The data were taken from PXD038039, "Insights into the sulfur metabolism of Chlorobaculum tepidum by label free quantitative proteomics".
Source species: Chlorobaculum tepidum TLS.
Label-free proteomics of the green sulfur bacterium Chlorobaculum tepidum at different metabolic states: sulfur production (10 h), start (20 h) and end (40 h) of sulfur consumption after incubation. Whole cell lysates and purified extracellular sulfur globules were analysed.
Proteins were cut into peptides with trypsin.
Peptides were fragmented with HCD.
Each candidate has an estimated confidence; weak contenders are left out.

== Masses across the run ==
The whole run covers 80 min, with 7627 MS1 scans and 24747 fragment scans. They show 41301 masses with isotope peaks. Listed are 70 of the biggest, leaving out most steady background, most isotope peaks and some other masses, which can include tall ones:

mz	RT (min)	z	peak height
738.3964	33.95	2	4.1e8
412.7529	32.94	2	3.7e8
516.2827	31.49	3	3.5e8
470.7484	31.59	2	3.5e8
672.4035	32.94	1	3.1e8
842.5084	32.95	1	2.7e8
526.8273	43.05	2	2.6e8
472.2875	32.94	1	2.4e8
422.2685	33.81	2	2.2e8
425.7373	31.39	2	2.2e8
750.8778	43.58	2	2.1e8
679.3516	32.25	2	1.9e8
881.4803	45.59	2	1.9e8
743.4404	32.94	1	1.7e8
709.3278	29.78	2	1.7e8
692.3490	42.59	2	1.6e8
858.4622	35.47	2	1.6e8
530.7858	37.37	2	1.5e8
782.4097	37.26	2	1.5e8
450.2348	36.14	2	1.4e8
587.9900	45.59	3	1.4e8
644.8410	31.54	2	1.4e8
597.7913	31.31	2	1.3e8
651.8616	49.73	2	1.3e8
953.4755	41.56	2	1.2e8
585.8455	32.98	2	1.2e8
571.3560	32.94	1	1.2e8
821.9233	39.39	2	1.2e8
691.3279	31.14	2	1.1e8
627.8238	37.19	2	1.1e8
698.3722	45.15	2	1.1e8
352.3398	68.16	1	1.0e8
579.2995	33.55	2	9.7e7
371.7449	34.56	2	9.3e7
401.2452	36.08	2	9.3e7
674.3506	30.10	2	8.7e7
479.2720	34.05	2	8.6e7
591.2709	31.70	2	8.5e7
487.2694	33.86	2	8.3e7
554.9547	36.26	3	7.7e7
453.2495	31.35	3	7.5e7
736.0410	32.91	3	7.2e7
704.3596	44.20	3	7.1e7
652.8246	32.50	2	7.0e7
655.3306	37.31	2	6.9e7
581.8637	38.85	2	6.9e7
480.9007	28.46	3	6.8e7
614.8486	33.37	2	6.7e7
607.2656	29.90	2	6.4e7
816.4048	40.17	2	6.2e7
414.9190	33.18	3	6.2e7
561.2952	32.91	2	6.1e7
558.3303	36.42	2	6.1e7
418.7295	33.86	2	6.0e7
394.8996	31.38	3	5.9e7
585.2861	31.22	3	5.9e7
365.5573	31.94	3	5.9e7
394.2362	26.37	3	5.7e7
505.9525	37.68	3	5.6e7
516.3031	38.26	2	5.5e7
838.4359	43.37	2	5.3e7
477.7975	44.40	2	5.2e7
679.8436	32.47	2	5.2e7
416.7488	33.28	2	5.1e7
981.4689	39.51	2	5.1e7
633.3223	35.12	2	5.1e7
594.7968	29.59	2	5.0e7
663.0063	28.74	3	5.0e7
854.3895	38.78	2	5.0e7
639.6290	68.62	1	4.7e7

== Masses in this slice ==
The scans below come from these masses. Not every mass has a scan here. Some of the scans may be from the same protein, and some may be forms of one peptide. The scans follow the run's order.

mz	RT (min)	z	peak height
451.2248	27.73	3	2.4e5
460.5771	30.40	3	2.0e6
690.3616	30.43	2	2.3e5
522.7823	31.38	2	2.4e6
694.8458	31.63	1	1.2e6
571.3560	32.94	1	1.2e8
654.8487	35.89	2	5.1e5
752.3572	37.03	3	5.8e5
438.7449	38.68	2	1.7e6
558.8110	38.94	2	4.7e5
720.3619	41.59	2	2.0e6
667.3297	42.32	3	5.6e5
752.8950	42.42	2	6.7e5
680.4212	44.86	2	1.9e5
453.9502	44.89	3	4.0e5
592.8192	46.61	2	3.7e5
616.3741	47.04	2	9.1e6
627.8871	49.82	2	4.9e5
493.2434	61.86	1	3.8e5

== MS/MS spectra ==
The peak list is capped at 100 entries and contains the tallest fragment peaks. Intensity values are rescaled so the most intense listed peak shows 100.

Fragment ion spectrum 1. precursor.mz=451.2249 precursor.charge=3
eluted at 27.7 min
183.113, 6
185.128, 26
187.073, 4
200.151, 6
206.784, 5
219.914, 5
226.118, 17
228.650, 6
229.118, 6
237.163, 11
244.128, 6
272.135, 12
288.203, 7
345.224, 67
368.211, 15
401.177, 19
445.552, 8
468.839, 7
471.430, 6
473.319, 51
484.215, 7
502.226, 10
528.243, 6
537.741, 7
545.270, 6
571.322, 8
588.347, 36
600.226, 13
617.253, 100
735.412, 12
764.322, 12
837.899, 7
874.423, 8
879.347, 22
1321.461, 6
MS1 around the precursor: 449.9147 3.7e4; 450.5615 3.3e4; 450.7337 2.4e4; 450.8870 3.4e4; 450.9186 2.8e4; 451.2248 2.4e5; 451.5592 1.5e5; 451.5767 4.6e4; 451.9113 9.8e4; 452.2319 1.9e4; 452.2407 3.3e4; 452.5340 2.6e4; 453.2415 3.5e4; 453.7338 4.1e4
First choice: RDETDFDKGIR (confidence 99%)
Protein: Magnesium-transporting ATPase, P-type 1 (mgt, Q8KEQ5)
Explained peaks: b5 617.25 | y3 345.22 | y4 473.32 | y5 588.35 | b7 879.35 | b3 401.18 | y6^2 368.21 | b5-NH3 600.23 | b2 272.14 | b6 764.32 | y6 735.41 | y4^2 237.16 | b4 502.23 | precursor-NH3^3 445.55 | y5-NH3 571.32 | b4-H2O 484.22 | y2 288.20 | y4-NH3^2 228.65 | internal-DK 244.13

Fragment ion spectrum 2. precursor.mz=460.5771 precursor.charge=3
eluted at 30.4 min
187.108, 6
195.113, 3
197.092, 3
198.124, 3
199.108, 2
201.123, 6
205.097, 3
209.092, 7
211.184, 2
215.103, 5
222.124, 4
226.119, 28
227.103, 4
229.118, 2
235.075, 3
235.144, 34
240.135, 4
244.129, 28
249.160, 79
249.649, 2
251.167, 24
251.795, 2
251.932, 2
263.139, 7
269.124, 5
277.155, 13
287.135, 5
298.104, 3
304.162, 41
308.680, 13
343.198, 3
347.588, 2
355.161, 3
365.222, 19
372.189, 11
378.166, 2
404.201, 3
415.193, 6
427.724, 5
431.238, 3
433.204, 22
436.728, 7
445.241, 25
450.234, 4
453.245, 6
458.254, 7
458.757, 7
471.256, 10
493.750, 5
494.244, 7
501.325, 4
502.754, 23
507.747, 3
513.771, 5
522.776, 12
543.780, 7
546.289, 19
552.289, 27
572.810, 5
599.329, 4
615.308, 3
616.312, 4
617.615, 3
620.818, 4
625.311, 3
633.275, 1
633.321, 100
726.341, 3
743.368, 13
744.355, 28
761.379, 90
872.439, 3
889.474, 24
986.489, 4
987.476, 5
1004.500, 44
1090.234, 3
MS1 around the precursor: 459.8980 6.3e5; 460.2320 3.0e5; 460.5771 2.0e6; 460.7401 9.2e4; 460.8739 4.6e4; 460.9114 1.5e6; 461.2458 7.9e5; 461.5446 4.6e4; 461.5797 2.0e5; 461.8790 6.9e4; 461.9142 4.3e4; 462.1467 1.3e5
First choice: LYVDKQSLEER (confidence 99%)
Protein: DsrF protein (dsrF, Q8KE36)
Explained peaks: y5 633.32 | y6 761.38 | a2 249.16 | y8 1004.50 | y2 304.16 | internal-YV-CO 235.14 | internal-DK 244.13 | y6-NH3 744.36 | y9^2 552.29 | y7^2 445.24 | y7 889.47 | y8^2 502.75 | y3 433.20 | y4 546.29 | y6-H2O 743.37 | b2 277.16 | y6-H2O^2 372.19 | internal-VDKQ 471.26 | y8-NH3^2 494.24 | y9-NH3^2 543.78 | internal-YV 263.14 | y7-NH3^2 436.73 | internal-SL 201.12 | internal-VD-CO 187.11 | y3-H2O 415.19 | y8-H2O^2 493.75 | y2-NH3 287.14 | y8-NH3 987.48 | internal-VD 215.10 | y8-H2O 986.49 | internal-VDK 343.20 | y5-H2O 615.31 | y10-NH3^2 625.31 | internal-YVD 378.17

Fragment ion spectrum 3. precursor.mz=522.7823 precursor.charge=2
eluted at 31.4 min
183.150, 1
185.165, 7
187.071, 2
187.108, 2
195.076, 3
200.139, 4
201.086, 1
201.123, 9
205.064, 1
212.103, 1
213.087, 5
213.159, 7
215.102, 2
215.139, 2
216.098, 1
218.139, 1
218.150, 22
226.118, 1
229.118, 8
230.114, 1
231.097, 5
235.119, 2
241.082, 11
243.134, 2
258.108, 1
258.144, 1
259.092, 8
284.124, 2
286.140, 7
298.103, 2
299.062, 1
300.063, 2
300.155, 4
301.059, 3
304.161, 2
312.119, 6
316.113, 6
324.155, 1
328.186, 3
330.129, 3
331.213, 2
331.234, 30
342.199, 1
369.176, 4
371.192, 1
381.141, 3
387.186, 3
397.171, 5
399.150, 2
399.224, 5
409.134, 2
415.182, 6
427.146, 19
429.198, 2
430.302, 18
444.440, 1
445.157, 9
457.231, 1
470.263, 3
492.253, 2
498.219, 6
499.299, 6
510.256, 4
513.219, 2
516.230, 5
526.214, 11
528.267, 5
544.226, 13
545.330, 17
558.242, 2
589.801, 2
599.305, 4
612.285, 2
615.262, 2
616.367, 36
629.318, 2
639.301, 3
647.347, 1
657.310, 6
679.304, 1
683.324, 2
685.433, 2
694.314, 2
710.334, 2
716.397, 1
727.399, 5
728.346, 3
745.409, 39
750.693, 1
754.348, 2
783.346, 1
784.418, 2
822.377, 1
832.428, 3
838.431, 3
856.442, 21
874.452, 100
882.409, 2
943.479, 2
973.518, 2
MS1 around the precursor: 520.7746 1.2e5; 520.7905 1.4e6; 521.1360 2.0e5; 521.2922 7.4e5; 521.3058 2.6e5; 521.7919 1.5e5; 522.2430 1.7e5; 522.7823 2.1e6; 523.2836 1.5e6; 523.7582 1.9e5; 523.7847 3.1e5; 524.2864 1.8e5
First choice: AVEEADVLAK (confidence 99%)
Protein: Magnesium-transporting ATPase, P-type 1 (mgt, Q8KEQ5)
Explained peaks: y8 874.45 | y7 745.41 | y6 616.37 | y3 331.23 | y2 218.15 | y8-H2O 856.44 | y4 430.30 | y5 545.33 | internal-EE-H2O 241.08 | y2-NH3 201.12 | internal-EEAD 445.16 | internal-EE 259.09 | internal-VE 229.12 | internal-ADV 286.14 | internal-VL-CO 185.17 | internal-VL 213.16 | internal-EEA-H2O 312.12 | internal-EADV 415.18 | internal-EAD 316.11 | internal-EE-CO 231.10 | internal-ADVL 399.22 | y7-H2O 727.40 | y2-H2O 200.14 | b3 300.16 | internal-DVL 328.19 | internal-EEA 330.13 | internal-AD 187.07 | internal-EAD-H2O 298.10 | y9 973.52 | b4 429.20 | internal-DV 215.10 | b6 615.26 | internal-DV-CO 187.11 | internal-EA 201.09

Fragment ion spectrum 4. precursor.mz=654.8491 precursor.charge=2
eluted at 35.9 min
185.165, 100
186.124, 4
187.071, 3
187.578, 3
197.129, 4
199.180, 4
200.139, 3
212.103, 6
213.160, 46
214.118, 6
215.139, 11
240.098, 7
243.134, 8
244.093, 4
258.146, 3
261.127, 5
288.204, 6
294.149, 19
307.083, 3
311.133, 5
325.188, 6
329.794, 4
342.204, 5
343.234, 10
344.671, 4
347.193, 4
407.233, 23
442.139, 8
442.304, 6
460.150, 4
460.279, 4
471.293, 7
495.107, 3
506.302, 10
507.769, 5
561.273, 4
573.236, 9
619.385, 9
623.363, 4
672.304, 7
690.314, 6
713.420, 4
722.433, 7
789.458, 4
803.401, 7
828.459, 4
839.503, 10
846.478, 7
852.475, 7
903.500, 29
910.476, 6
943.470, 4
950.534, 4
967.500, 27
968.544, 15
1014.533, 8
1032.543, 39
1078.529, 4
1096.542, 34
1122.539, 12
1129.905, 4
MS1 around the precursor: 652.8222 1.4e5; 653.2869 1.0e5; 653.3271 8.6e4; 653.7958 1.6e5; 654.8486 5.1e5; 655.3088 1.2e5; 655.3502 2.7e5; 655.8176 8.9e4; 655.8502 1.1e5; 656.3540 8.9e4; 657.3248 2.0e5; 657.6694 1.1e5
First choice: VLEGGSM[Oxidation]LVLM[Oxidation]K (confidence 99%)
Protein: Peptidase, M16 family (CT1548, Q8KC77)
Explained peaks: a2 185.17 | b2 213.16 | y10-CH4SO 1032.54 | y10 1096.54 | y9-CH4SO 903.50 | y9 967.50 | y3 407.23 | y2 294.15 | internal-LE-CO 215.14 | y3-CH4SO 343.23 | y4 506.30 | y5 619.39 | internal-LE 243.13 | y8-CH4SO 846.48 | b7-H2O 672.30 | b8 803.40 | y8 910.48 | b7 690.31 | y4-CH4SO 442.30 | internal-M[Oxidation]L 261.13 | b3 342.20 | y10-H2O 1078.53 | y7-CH4SO 789.46 | internal-EGG 244.09 | internal-EG 187.07

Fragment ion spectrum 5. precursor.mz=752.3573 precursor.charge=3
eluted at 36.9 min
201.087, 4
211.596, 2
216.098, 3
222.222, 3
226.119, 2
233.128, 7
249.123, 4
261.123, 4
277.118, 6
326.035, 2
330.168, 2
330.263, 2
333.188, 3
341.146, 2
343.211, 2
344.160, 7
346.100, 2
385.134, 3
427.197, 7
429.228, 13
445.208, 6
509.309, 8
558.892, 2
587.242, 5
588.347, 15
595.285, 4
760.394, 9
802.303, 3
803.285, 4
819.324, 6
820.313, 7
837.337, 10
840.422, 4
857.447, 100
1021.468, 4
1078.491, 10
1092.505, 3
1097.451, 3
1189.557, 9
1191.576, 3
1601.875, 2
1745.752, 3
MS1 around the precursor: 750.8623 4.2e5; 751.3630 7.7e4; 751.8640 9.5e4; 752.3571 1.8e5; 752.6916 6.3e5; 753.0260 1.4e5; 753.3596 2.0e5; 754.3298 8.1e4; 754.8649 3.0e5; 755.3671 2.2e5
First choice: TNQNESYPYTTVPGDALQTR (confidence 90%)
Protein: Peptidase, M16 family (CT1548, Q8KC77)
Explained peaks: y8 857.45 | y5 588.35 | y8^2 429.23 | b7 837.34 | y7 760.39 | b7-NH3 820.31 | b3 344.16 | internal-YP-CO 233.13 | b7-H2O 819.32 | b5 587.24 | y8-NH3 840.42 | internal-YP 261.12 | b9 1097.45 | b2 216.10 | internal-PGDA 341.15

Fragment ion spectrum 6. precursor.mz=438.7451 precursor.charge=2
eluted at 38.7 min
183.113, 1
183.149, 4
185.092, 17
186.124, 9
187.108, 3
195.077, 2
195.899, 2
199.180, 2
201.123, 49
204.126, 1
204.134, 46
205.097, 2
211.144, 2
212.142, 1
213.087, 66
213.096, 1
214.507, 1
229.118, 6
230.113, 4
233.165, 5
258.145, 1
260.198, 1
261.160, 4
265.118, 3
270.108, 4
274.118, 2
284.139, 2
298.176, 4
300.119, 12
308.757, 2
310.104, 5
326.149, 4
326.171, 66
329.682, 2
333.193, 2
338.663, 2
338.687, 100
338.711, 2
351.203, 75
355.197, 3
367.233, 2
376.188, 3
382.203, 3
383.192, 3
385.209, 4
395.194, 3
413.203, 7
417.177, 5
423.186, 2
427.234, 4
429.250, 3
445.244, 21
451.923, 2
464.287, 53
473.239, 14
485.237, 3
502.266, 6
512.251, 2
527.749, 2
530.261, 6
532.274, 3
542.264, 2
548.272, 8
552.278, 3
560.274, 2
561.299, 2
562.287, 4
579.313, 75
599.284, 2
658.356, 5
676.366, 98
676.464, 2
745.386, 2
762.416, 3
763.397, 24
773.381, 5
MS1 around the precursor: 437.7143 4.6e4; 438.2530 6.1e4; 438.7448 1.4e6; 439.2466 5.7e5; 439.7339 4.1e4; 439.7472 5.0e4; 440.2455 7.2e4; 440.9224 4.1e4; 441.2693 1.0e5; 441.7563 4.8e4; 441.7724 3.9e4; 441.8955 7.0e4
First choice: LSPDLFGK (confidence 99%)
Protein: Magnesium-transporting ATPase, P-type 1 (mgt, Q8KEQ5)
Explained peaks: y6^2 338.69 | y6 676.37 | y5 579.31 | y3 351.20 | internal-PD 213.09 | internal-PDL 326.17 | y4 464.29 | b2 201.12 | y2 204.13 | y7 763.40 | internal-SP 185.09 | internal-PDLF 473.24 | internal-SPD 300.12 | y2-H2O 186.12 | b4 413.20 | internal-DL 229.12 | internal-PDLFG 530.26 | y6-H2O 658.36 | internal-LF-CO 233.17 | b3 298.18 | a4 385.21 | internal-LF 261.16 | y5-NH3 562.29 | internal-DLF 376.19 | y7^2 382.20 | b4-H2O 395.19 | y2-NH3 187.11 | y6-H2O^2 329.68 | y7-H2O 745.39 | y3-H2O 333.19 | y5-H2O 561.30 | internal-FG 205.10 | b2-H2O 183.11

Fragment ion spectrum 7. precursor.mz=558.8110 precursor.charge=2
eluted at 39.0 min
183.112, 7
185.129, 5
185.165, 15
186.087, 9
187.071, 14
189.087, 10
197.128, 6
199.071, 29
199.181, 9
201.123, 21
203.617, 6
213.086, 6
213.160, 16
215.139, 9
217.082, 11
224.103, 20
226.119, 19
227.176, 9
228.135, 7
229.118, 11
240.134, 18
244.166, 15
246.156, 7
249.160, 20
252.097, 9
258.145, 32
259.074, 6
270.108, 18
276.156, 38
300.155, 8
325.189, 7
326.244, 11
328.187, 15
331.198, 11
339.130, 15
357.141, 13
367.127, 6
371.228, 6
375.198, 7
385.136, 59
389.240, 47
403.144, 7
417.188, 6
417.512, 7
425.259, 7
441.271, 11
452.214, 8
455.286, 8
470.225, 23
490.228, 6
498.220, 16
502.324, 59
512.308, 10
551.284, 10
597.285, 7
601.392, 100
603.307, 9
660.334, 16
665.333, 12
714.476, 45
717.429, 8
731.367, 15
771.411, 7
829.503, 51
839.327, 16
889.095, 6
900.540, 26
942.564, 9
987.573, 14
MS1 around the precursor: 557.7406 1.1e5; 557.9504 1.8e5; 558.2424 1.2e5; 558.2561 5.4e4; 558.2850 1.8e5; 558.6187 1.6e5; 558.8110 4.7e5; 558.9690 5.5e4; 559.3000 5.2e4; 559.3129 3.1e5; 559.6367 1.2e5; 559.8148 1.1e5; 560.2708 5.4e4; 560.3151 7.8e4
First choice: ESADIVLLEK (confidence 99%)
Protein: Magnesium-transporting ATPase, P-type 1 (mgt, Q8KEQ5)
Explained peaks: y5 601.39 | y4 502.32 | b4-H2O 385.14 | y7 829.50 | y3 389.24 | y6 714.48 | y2 276.16 | y2-H2O 258.15 | b2-H2O 199.07 | y8 900.54 | internal-DI-CO 201.12 | b3-H2O 270.11 | internal-IV 213.16 | b5-H2O 498.22 | internal-IV-CO 185.17 | internal-DIV 328.19 | internal-AD 187.07 | y9 987.57 | b2 217.08 | internal-DIVL 441.27 | internal-IVL 326.24 | internal-DI 229.12 | a2 189.09 | internal-LL-CO 199.18 | internal-LL 227.18 | internal-ADI 300.16 | internal-VLLE 455.29 | b6-H2O 597.29 | b4 403.14 | y3-H2O 371.23

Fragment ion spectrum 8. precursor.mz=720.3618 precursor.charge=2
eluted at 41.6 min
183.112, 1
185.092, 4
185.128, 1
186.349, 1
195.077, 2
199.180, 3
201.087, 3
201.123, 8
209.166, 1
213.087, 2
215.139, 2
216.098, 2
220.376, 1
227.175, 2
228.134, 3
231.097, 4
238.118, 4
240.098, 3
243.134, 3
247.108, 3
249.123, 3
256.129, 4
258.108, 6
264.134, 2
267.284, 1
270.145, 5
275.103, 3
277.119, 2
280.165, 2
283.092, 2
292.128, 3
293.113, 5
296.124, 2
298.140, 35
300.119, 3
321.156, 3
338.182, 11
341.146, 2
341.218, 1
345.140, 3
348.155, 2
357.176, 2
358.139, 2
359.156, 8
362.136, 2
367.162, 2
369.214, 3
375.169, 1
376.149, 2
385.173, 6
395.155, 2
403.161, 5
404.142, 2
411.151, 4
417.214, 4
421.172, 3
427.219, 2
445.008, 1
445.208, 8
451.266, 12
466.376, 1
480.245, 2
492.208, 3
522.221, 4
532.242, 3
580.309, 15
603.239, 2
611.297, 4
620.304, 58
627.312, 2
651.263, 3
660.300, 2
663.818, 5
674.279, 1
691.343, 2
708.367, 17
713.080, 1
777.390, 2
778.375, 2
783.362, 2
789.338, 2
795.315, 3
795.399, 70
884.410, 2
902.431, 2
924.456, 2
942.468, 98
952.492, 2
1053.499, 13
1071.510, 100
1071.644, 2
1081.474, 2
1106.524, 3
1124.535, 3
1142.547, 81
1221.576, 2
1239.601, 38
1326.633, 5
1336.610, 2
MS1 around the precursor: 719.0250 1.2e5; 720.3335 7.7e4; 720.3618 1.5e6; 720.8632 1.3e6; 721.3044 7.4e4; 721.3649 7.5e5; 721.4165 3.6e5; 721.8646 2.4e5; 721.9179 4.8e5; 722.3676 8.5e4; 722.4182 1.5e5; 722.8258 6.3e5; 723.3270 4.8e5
First choice: LSPAEFSQELYR (confidence 99%)
Protein: Peptidase, M16 family (CT1548, Q8KC77)
Explained peaks: y8 1071.51 | y7 942.47 | y9 1142.55 | y6 795.40 | y10^2 620.30 | y10 1239.60 | internal-PAE 298.14 | y5 708.37 | y4 580.31 | y8-H2O 1053.50 | y3 451.27 | y2 338.18 | internal-PAEF 445.21 | b2 201.12 | internal-QE 258.11 | internal-SPAE 385.17 | y11 1326.63 | y11^2 663.82 | internal-SP 185.09 | y10-H2O^2 611.30 | internal-SPA 256.13 | internal-SPA-H2O 238.12 | internal-QE-H2O 240.10 | internal-PAEFS 532.24 | internal-AE 201.09 | internal-EF-CO 249.12 | b4 369.21 | y9-H2O 1124.54 | internal-SQE 345.14 | y2-NH3 321.16 | internal-EFSQ 492.21 | internal-EL 243.13 | y5-NH3 691.34 | y7-H2O 924.46 | y6-NH3 778.38 | b6-H2O 627.31 | internal-SQ 216.10 | internal-AEF 348.16 | internal-EF 277.12 | y6-H2O 777.39 | internal-EL-CO 215.14 | b5-H2O 480.25 | internal-PAEFSQ 660.30 | b3-H2O 280.17 | a4 341.22 | b2-H2O 183.11

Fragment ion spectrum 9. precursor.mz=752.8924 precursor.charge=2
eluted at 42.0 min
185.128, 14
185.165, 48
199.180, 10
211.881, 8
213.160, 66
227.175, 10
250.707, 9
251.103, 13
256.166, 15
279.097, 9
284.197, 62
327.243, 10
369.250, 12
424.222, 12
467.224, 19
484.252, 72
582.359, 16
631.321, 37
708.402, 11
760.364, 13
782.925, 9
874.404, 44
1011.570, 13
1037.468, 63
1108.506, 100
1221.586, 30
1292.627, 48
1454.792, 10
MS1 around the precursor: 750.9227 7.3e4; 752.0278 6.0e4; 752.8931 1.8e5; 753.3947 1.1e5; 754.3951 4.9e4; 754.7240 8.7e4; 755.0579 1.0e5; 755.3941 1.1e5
First choice: VLAIAYNEFPPDR (confidence 99%)
Protein: Magnesium-transporting ATPase, P-type 1 (mgt, Q8KEQ5)
Explained peaks: y9 1108.51 | y4 484.25 | b2 213.16 | y8 1037.47 | b3 284.20 | a2 185.17 | y11 1292.63 | y7 874.40 | y5 631.32 | y10 1221.59 | y4-NH3 467.22 | internal-AIA 256.17 | internal-LA 185.13 | y6 760.36 | internal-LAIA 369.25

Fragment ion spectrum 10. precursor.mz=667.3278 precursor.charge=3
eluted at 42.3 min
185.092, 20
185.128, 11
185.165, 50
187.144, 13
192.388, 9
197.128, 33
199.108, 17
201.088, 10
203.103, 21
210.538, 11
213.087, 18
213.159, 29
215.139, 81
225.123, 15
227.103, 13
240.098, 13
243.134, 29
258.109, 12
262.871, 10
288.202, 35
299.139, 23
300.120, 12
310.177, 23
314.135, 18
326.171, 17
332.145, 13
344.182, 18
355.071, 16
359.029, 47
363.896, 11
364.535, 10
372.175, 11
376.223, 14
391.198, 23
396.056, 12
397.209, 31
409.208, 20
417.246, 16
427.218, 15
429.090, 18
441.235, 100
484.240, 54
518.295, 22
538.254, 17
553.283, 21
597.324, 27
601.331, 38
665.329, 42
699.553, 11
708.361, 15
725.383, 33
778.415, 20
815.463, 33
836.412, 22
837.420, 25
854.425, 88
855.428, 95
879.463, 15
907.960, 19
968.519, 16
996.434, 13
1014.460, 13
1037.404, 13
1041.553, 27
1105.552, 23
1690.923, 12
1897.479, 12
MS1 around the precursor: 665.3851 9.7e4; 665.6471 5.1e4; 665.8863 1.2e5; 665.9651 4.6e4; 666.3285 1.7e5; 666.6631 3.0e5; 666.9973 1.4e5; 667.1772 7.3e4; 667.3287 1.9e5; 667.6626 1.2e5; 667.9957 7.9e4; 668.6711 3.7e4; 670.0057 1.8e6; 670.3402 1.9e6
First choice: VLYYGPDSPETLM[Oxidation]TELR (confidence 99%)
Protein: Peptidase, M16 family (CT1548, Q8KC77)
Explained peaks: a2 185.17 | y5 665.33 | y5-CH4SO 601.33 | y2 288.20 | y7-CH4SO 815.46 | b2 213.16 | y9-CH4SO 1041.55 | y9 1105.55 | y4 518.30 | y9^2 553.28 | y6 778.42 | y3 417.25 | y7 879.46 | b3 376.22

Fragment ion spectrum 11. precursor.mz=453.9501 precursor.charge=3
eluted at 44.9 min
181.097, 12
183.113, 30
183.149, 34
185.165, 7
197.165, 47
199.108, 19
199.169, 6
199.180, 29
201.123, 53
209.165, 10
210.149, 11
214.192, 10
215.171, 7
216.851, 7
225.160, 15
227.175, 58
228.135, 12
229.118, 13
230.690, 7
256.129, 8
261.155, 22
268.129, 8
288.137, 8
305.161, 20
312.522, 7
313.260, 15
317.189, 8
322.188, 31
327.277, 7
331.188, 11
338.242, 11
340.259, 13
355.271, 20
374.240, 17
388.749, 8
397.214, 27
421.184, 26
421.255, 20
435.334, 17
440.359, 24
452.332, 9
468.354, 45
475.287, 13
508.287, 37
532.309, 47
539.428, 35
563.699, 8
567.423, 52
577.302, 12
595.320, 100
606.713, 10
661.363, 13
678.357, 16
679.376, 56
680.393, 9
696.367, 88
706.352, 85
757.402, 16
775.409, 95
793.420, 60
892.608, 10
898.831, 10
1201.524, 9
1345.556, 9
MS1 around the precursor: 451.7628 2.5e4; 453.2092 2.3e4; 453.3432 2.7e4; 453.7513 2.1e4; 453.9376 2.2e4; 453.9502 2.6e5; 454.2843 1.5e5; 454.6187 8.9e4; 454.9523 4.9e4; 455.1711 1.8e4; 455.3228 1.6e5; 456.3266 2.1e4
First choice: KILLVPTSSVFR (confidence 99%)
Protein: Multidrug resistance protein MdtA-like C-terminal permuted SH3 domain-containing protein (CT2048, Q8KAV3)
Explained peaks: y5 595.32 | y7-H2O 775.41 | y6 696.37 | y7 793.42 | internal-IL 227.18 | b5 567.42 | b4 468.35 | y4 508.29 | a5 539.43 | y2 322.19 | internal-IL-CO 199.18 | y7^2 397.21 | a4 440.36 | y3 421.26 | b3 355.27 | y2-NH3 305.16 | internal-PT 199.11 | y6-H2O 678.36 | b2-NH3 225.16 | internal-ILL 340.26 | internal-PT-H2O 181.10 | b3-NH3 338.24 | a2 214.19 | a3 327.28

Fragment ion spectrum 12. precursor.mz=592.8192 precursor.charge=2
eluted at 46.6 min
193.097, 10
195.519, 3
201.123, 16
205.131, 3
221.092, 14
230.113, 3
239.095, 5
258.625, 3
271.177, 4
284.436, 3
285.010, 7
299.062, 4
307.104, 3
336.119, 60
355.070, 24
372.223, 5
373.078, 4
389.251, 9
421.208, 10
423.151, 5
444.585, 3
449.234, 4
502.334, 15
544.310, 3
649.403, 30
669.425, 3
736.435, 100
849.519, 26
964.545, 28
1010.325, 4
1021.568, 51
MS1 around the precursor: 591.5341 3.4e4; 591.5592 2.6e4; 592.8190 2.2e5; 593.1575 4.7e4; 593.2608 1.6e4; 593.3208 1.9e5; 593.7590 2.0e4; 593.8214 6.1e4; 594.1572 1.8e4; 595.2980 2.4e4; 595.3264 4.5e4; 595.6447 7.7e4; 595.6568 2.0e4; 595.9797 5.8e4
First choice: YGDISFLTLR (confidence 99%)
Protein: Peptidase, M16 family (CT1548, Q8KC77)
Explained peaks: y6 736.44 | b3 336.12 | y9 1021.57 | y5 649.40 | y8 964.55 | y7 849.52 | internal-IS 201.12 | y4 502.33 | b2 221.09 | a2 193.10 | y3 389.25 | y3-NH3 372.22 | y2-NH3 271.18

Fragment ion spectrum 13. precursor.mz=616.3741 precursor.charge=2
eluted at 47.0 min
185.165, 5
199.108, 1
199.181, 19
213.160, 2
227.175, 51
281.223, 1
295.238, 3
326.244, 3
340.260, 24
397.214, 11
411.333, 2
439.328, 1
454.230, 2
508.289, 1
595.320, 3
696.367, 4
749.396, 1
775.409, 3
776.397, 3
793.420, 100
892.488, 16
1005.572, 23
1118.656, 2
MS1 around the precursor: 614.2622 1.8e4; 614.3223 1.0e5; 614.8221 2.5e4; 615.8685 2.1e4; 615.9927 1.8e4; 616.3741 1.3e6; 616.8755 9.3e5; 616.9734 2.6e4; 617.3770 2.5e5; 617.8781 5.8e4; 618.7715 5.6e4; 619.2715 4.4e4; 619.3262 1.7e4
Compared with scan 11, the neutral mass is about 128.09 Da lighter. Recurring here: that scan's y4, y5, y6, y7 and y7^2. Moved by the same mass: that scan's b3 to 227.18 (b2 here), b4 to 340.26 (b3 here), b5 to 439.33 (b4 here).
First choice: ILLVPTSSVFR (confidence 99%)
Protein: Multidrug resistance protein MdtA-like C-terminal permuted SH3 domain-containing protein (CT2048, Q8KAV3)
Explained peaks: y7 793.42 | b2 227.18 | b3 340.26 | y9 1005.57 | a2 199.18 | y8 892.49 | y7^2 397.21 | internal-LV-CO 185.17 | y6 696.37 | y7-H2O 775.41 | y5 595.32 | y7-NH3 776.40 | internal-LLV 326.24 | a4 411.33 | y10 1118.66 | internal-LV 213.16 | internal-PT 199.11 | b4 439.33 | y4 508.29

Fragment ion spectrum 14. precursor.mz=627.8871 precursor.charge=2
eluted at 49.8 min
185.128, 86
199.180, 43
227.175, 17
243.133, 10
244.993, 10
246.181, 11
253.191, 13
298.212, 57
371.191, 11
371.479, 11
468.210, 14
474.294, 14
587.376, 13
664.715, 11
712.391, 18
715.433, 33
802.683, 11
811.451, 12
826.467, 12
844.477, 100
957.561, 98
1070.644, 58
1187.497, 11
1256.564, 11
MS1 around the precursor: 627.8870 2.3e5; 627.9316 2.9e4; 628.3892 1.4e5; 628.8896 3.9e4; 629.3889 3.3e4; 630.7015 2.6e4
First choice: ALLLEQLDLVK (confidence 99%)
Protein: Peptidase, M16 family (CT1548, Q8KC77)
Explained peaks: y7 844.48 | y8 957.56 | b2 185.13 | y9 1070.64 | b3 298.21 | internal-LL-CO 199.18 | y6 715.43 | internal-LL 227.18 | y4 474.29 | y5 587.38 | y7-H2O 826.47 | y2 246.18 | internal-LEQ 371.19 | internal-LE 243.13

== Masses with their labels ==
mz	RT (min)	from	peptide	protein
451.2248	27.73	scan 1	RDETDFDKGIR	mgt
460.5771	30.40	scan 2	LYVDKQSLEER	dsrF
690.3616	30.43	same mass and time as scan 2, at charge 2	LYVDKQSLEER	dsrF
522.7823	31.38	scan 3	AVEEADVLAK	mgt
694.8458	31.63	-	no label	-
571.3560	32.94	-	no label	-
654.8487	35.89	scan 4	VLEGGSM[Oxidation]LVLM[Oxidation]K	Peptidase, M16 family (Q8KC77)
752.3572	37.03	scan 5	TNQNESYPYTTVPGDALQTR	Peptidase, M16 family (Q8KC77)
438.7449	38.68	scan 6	LSPDLFGK	mgt
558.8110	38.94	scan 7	ESADIVLLEK	mgt
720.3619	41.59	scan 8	LSPAEFSQELYR	Peptidase, M16 family (Q8KC77)
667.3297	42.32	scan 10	VLYYGPDSPETLM[Oxidation]TELR	Peptidase, M16 family (Q8KC77)
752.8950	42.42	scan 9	VLAIAYNEFPPDR	mgt
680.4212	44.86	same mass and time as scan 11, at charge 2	KILLVPTSSVFR	Multidrug resistance protein MdtA-like C-terminal permuted SH3 domain-containing protein (Q8KAV3)
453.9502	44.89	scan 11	KILLVPTSSVFR	Multidrug resistance protein MdtA-like C-terminal permuted SH3 domain-containing protein (Q8KAV3)
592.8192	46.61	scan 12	YGDISFLTLR	Peptidase, M16 family (Q8KC77)
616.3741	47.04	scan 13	ILLVPTSSVFR	Multidrug resistance protein MdtA-like C-terminal permuted SH3 domain-containing protein (Q8KAV3)
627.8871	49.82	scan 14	ALLLEQLDLVK	Peptidase, M16 family (Q8KC77)
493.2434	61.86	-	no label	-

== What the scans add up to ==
- Scans 1, 3, 6, 7 and 9: 5 peptides of Magnesium-transporting ATPase, P-type 1 (mgt, Q8KEQ5). These scans cover residues 258-268, 489-501, 576-593 and 644-653 of its 886 residues.
- Scans 4, 5, 8, 10, 12 and 14: 6 peptides of Peptidase, M16 family (CT1548, Q8KC77). These scans cover residues 6-25, 353-364, 386-396, 580-591, 706-722 and 941-950 of its 955 residues.
- Scans 11 and 13: 2 peptides of Multidrug resistance protein MdtA-like C-terminal permuted SH3 domain-containing protein (CT2048, Q8KAV3). These scans cover residues 88-99 of its 172 residues.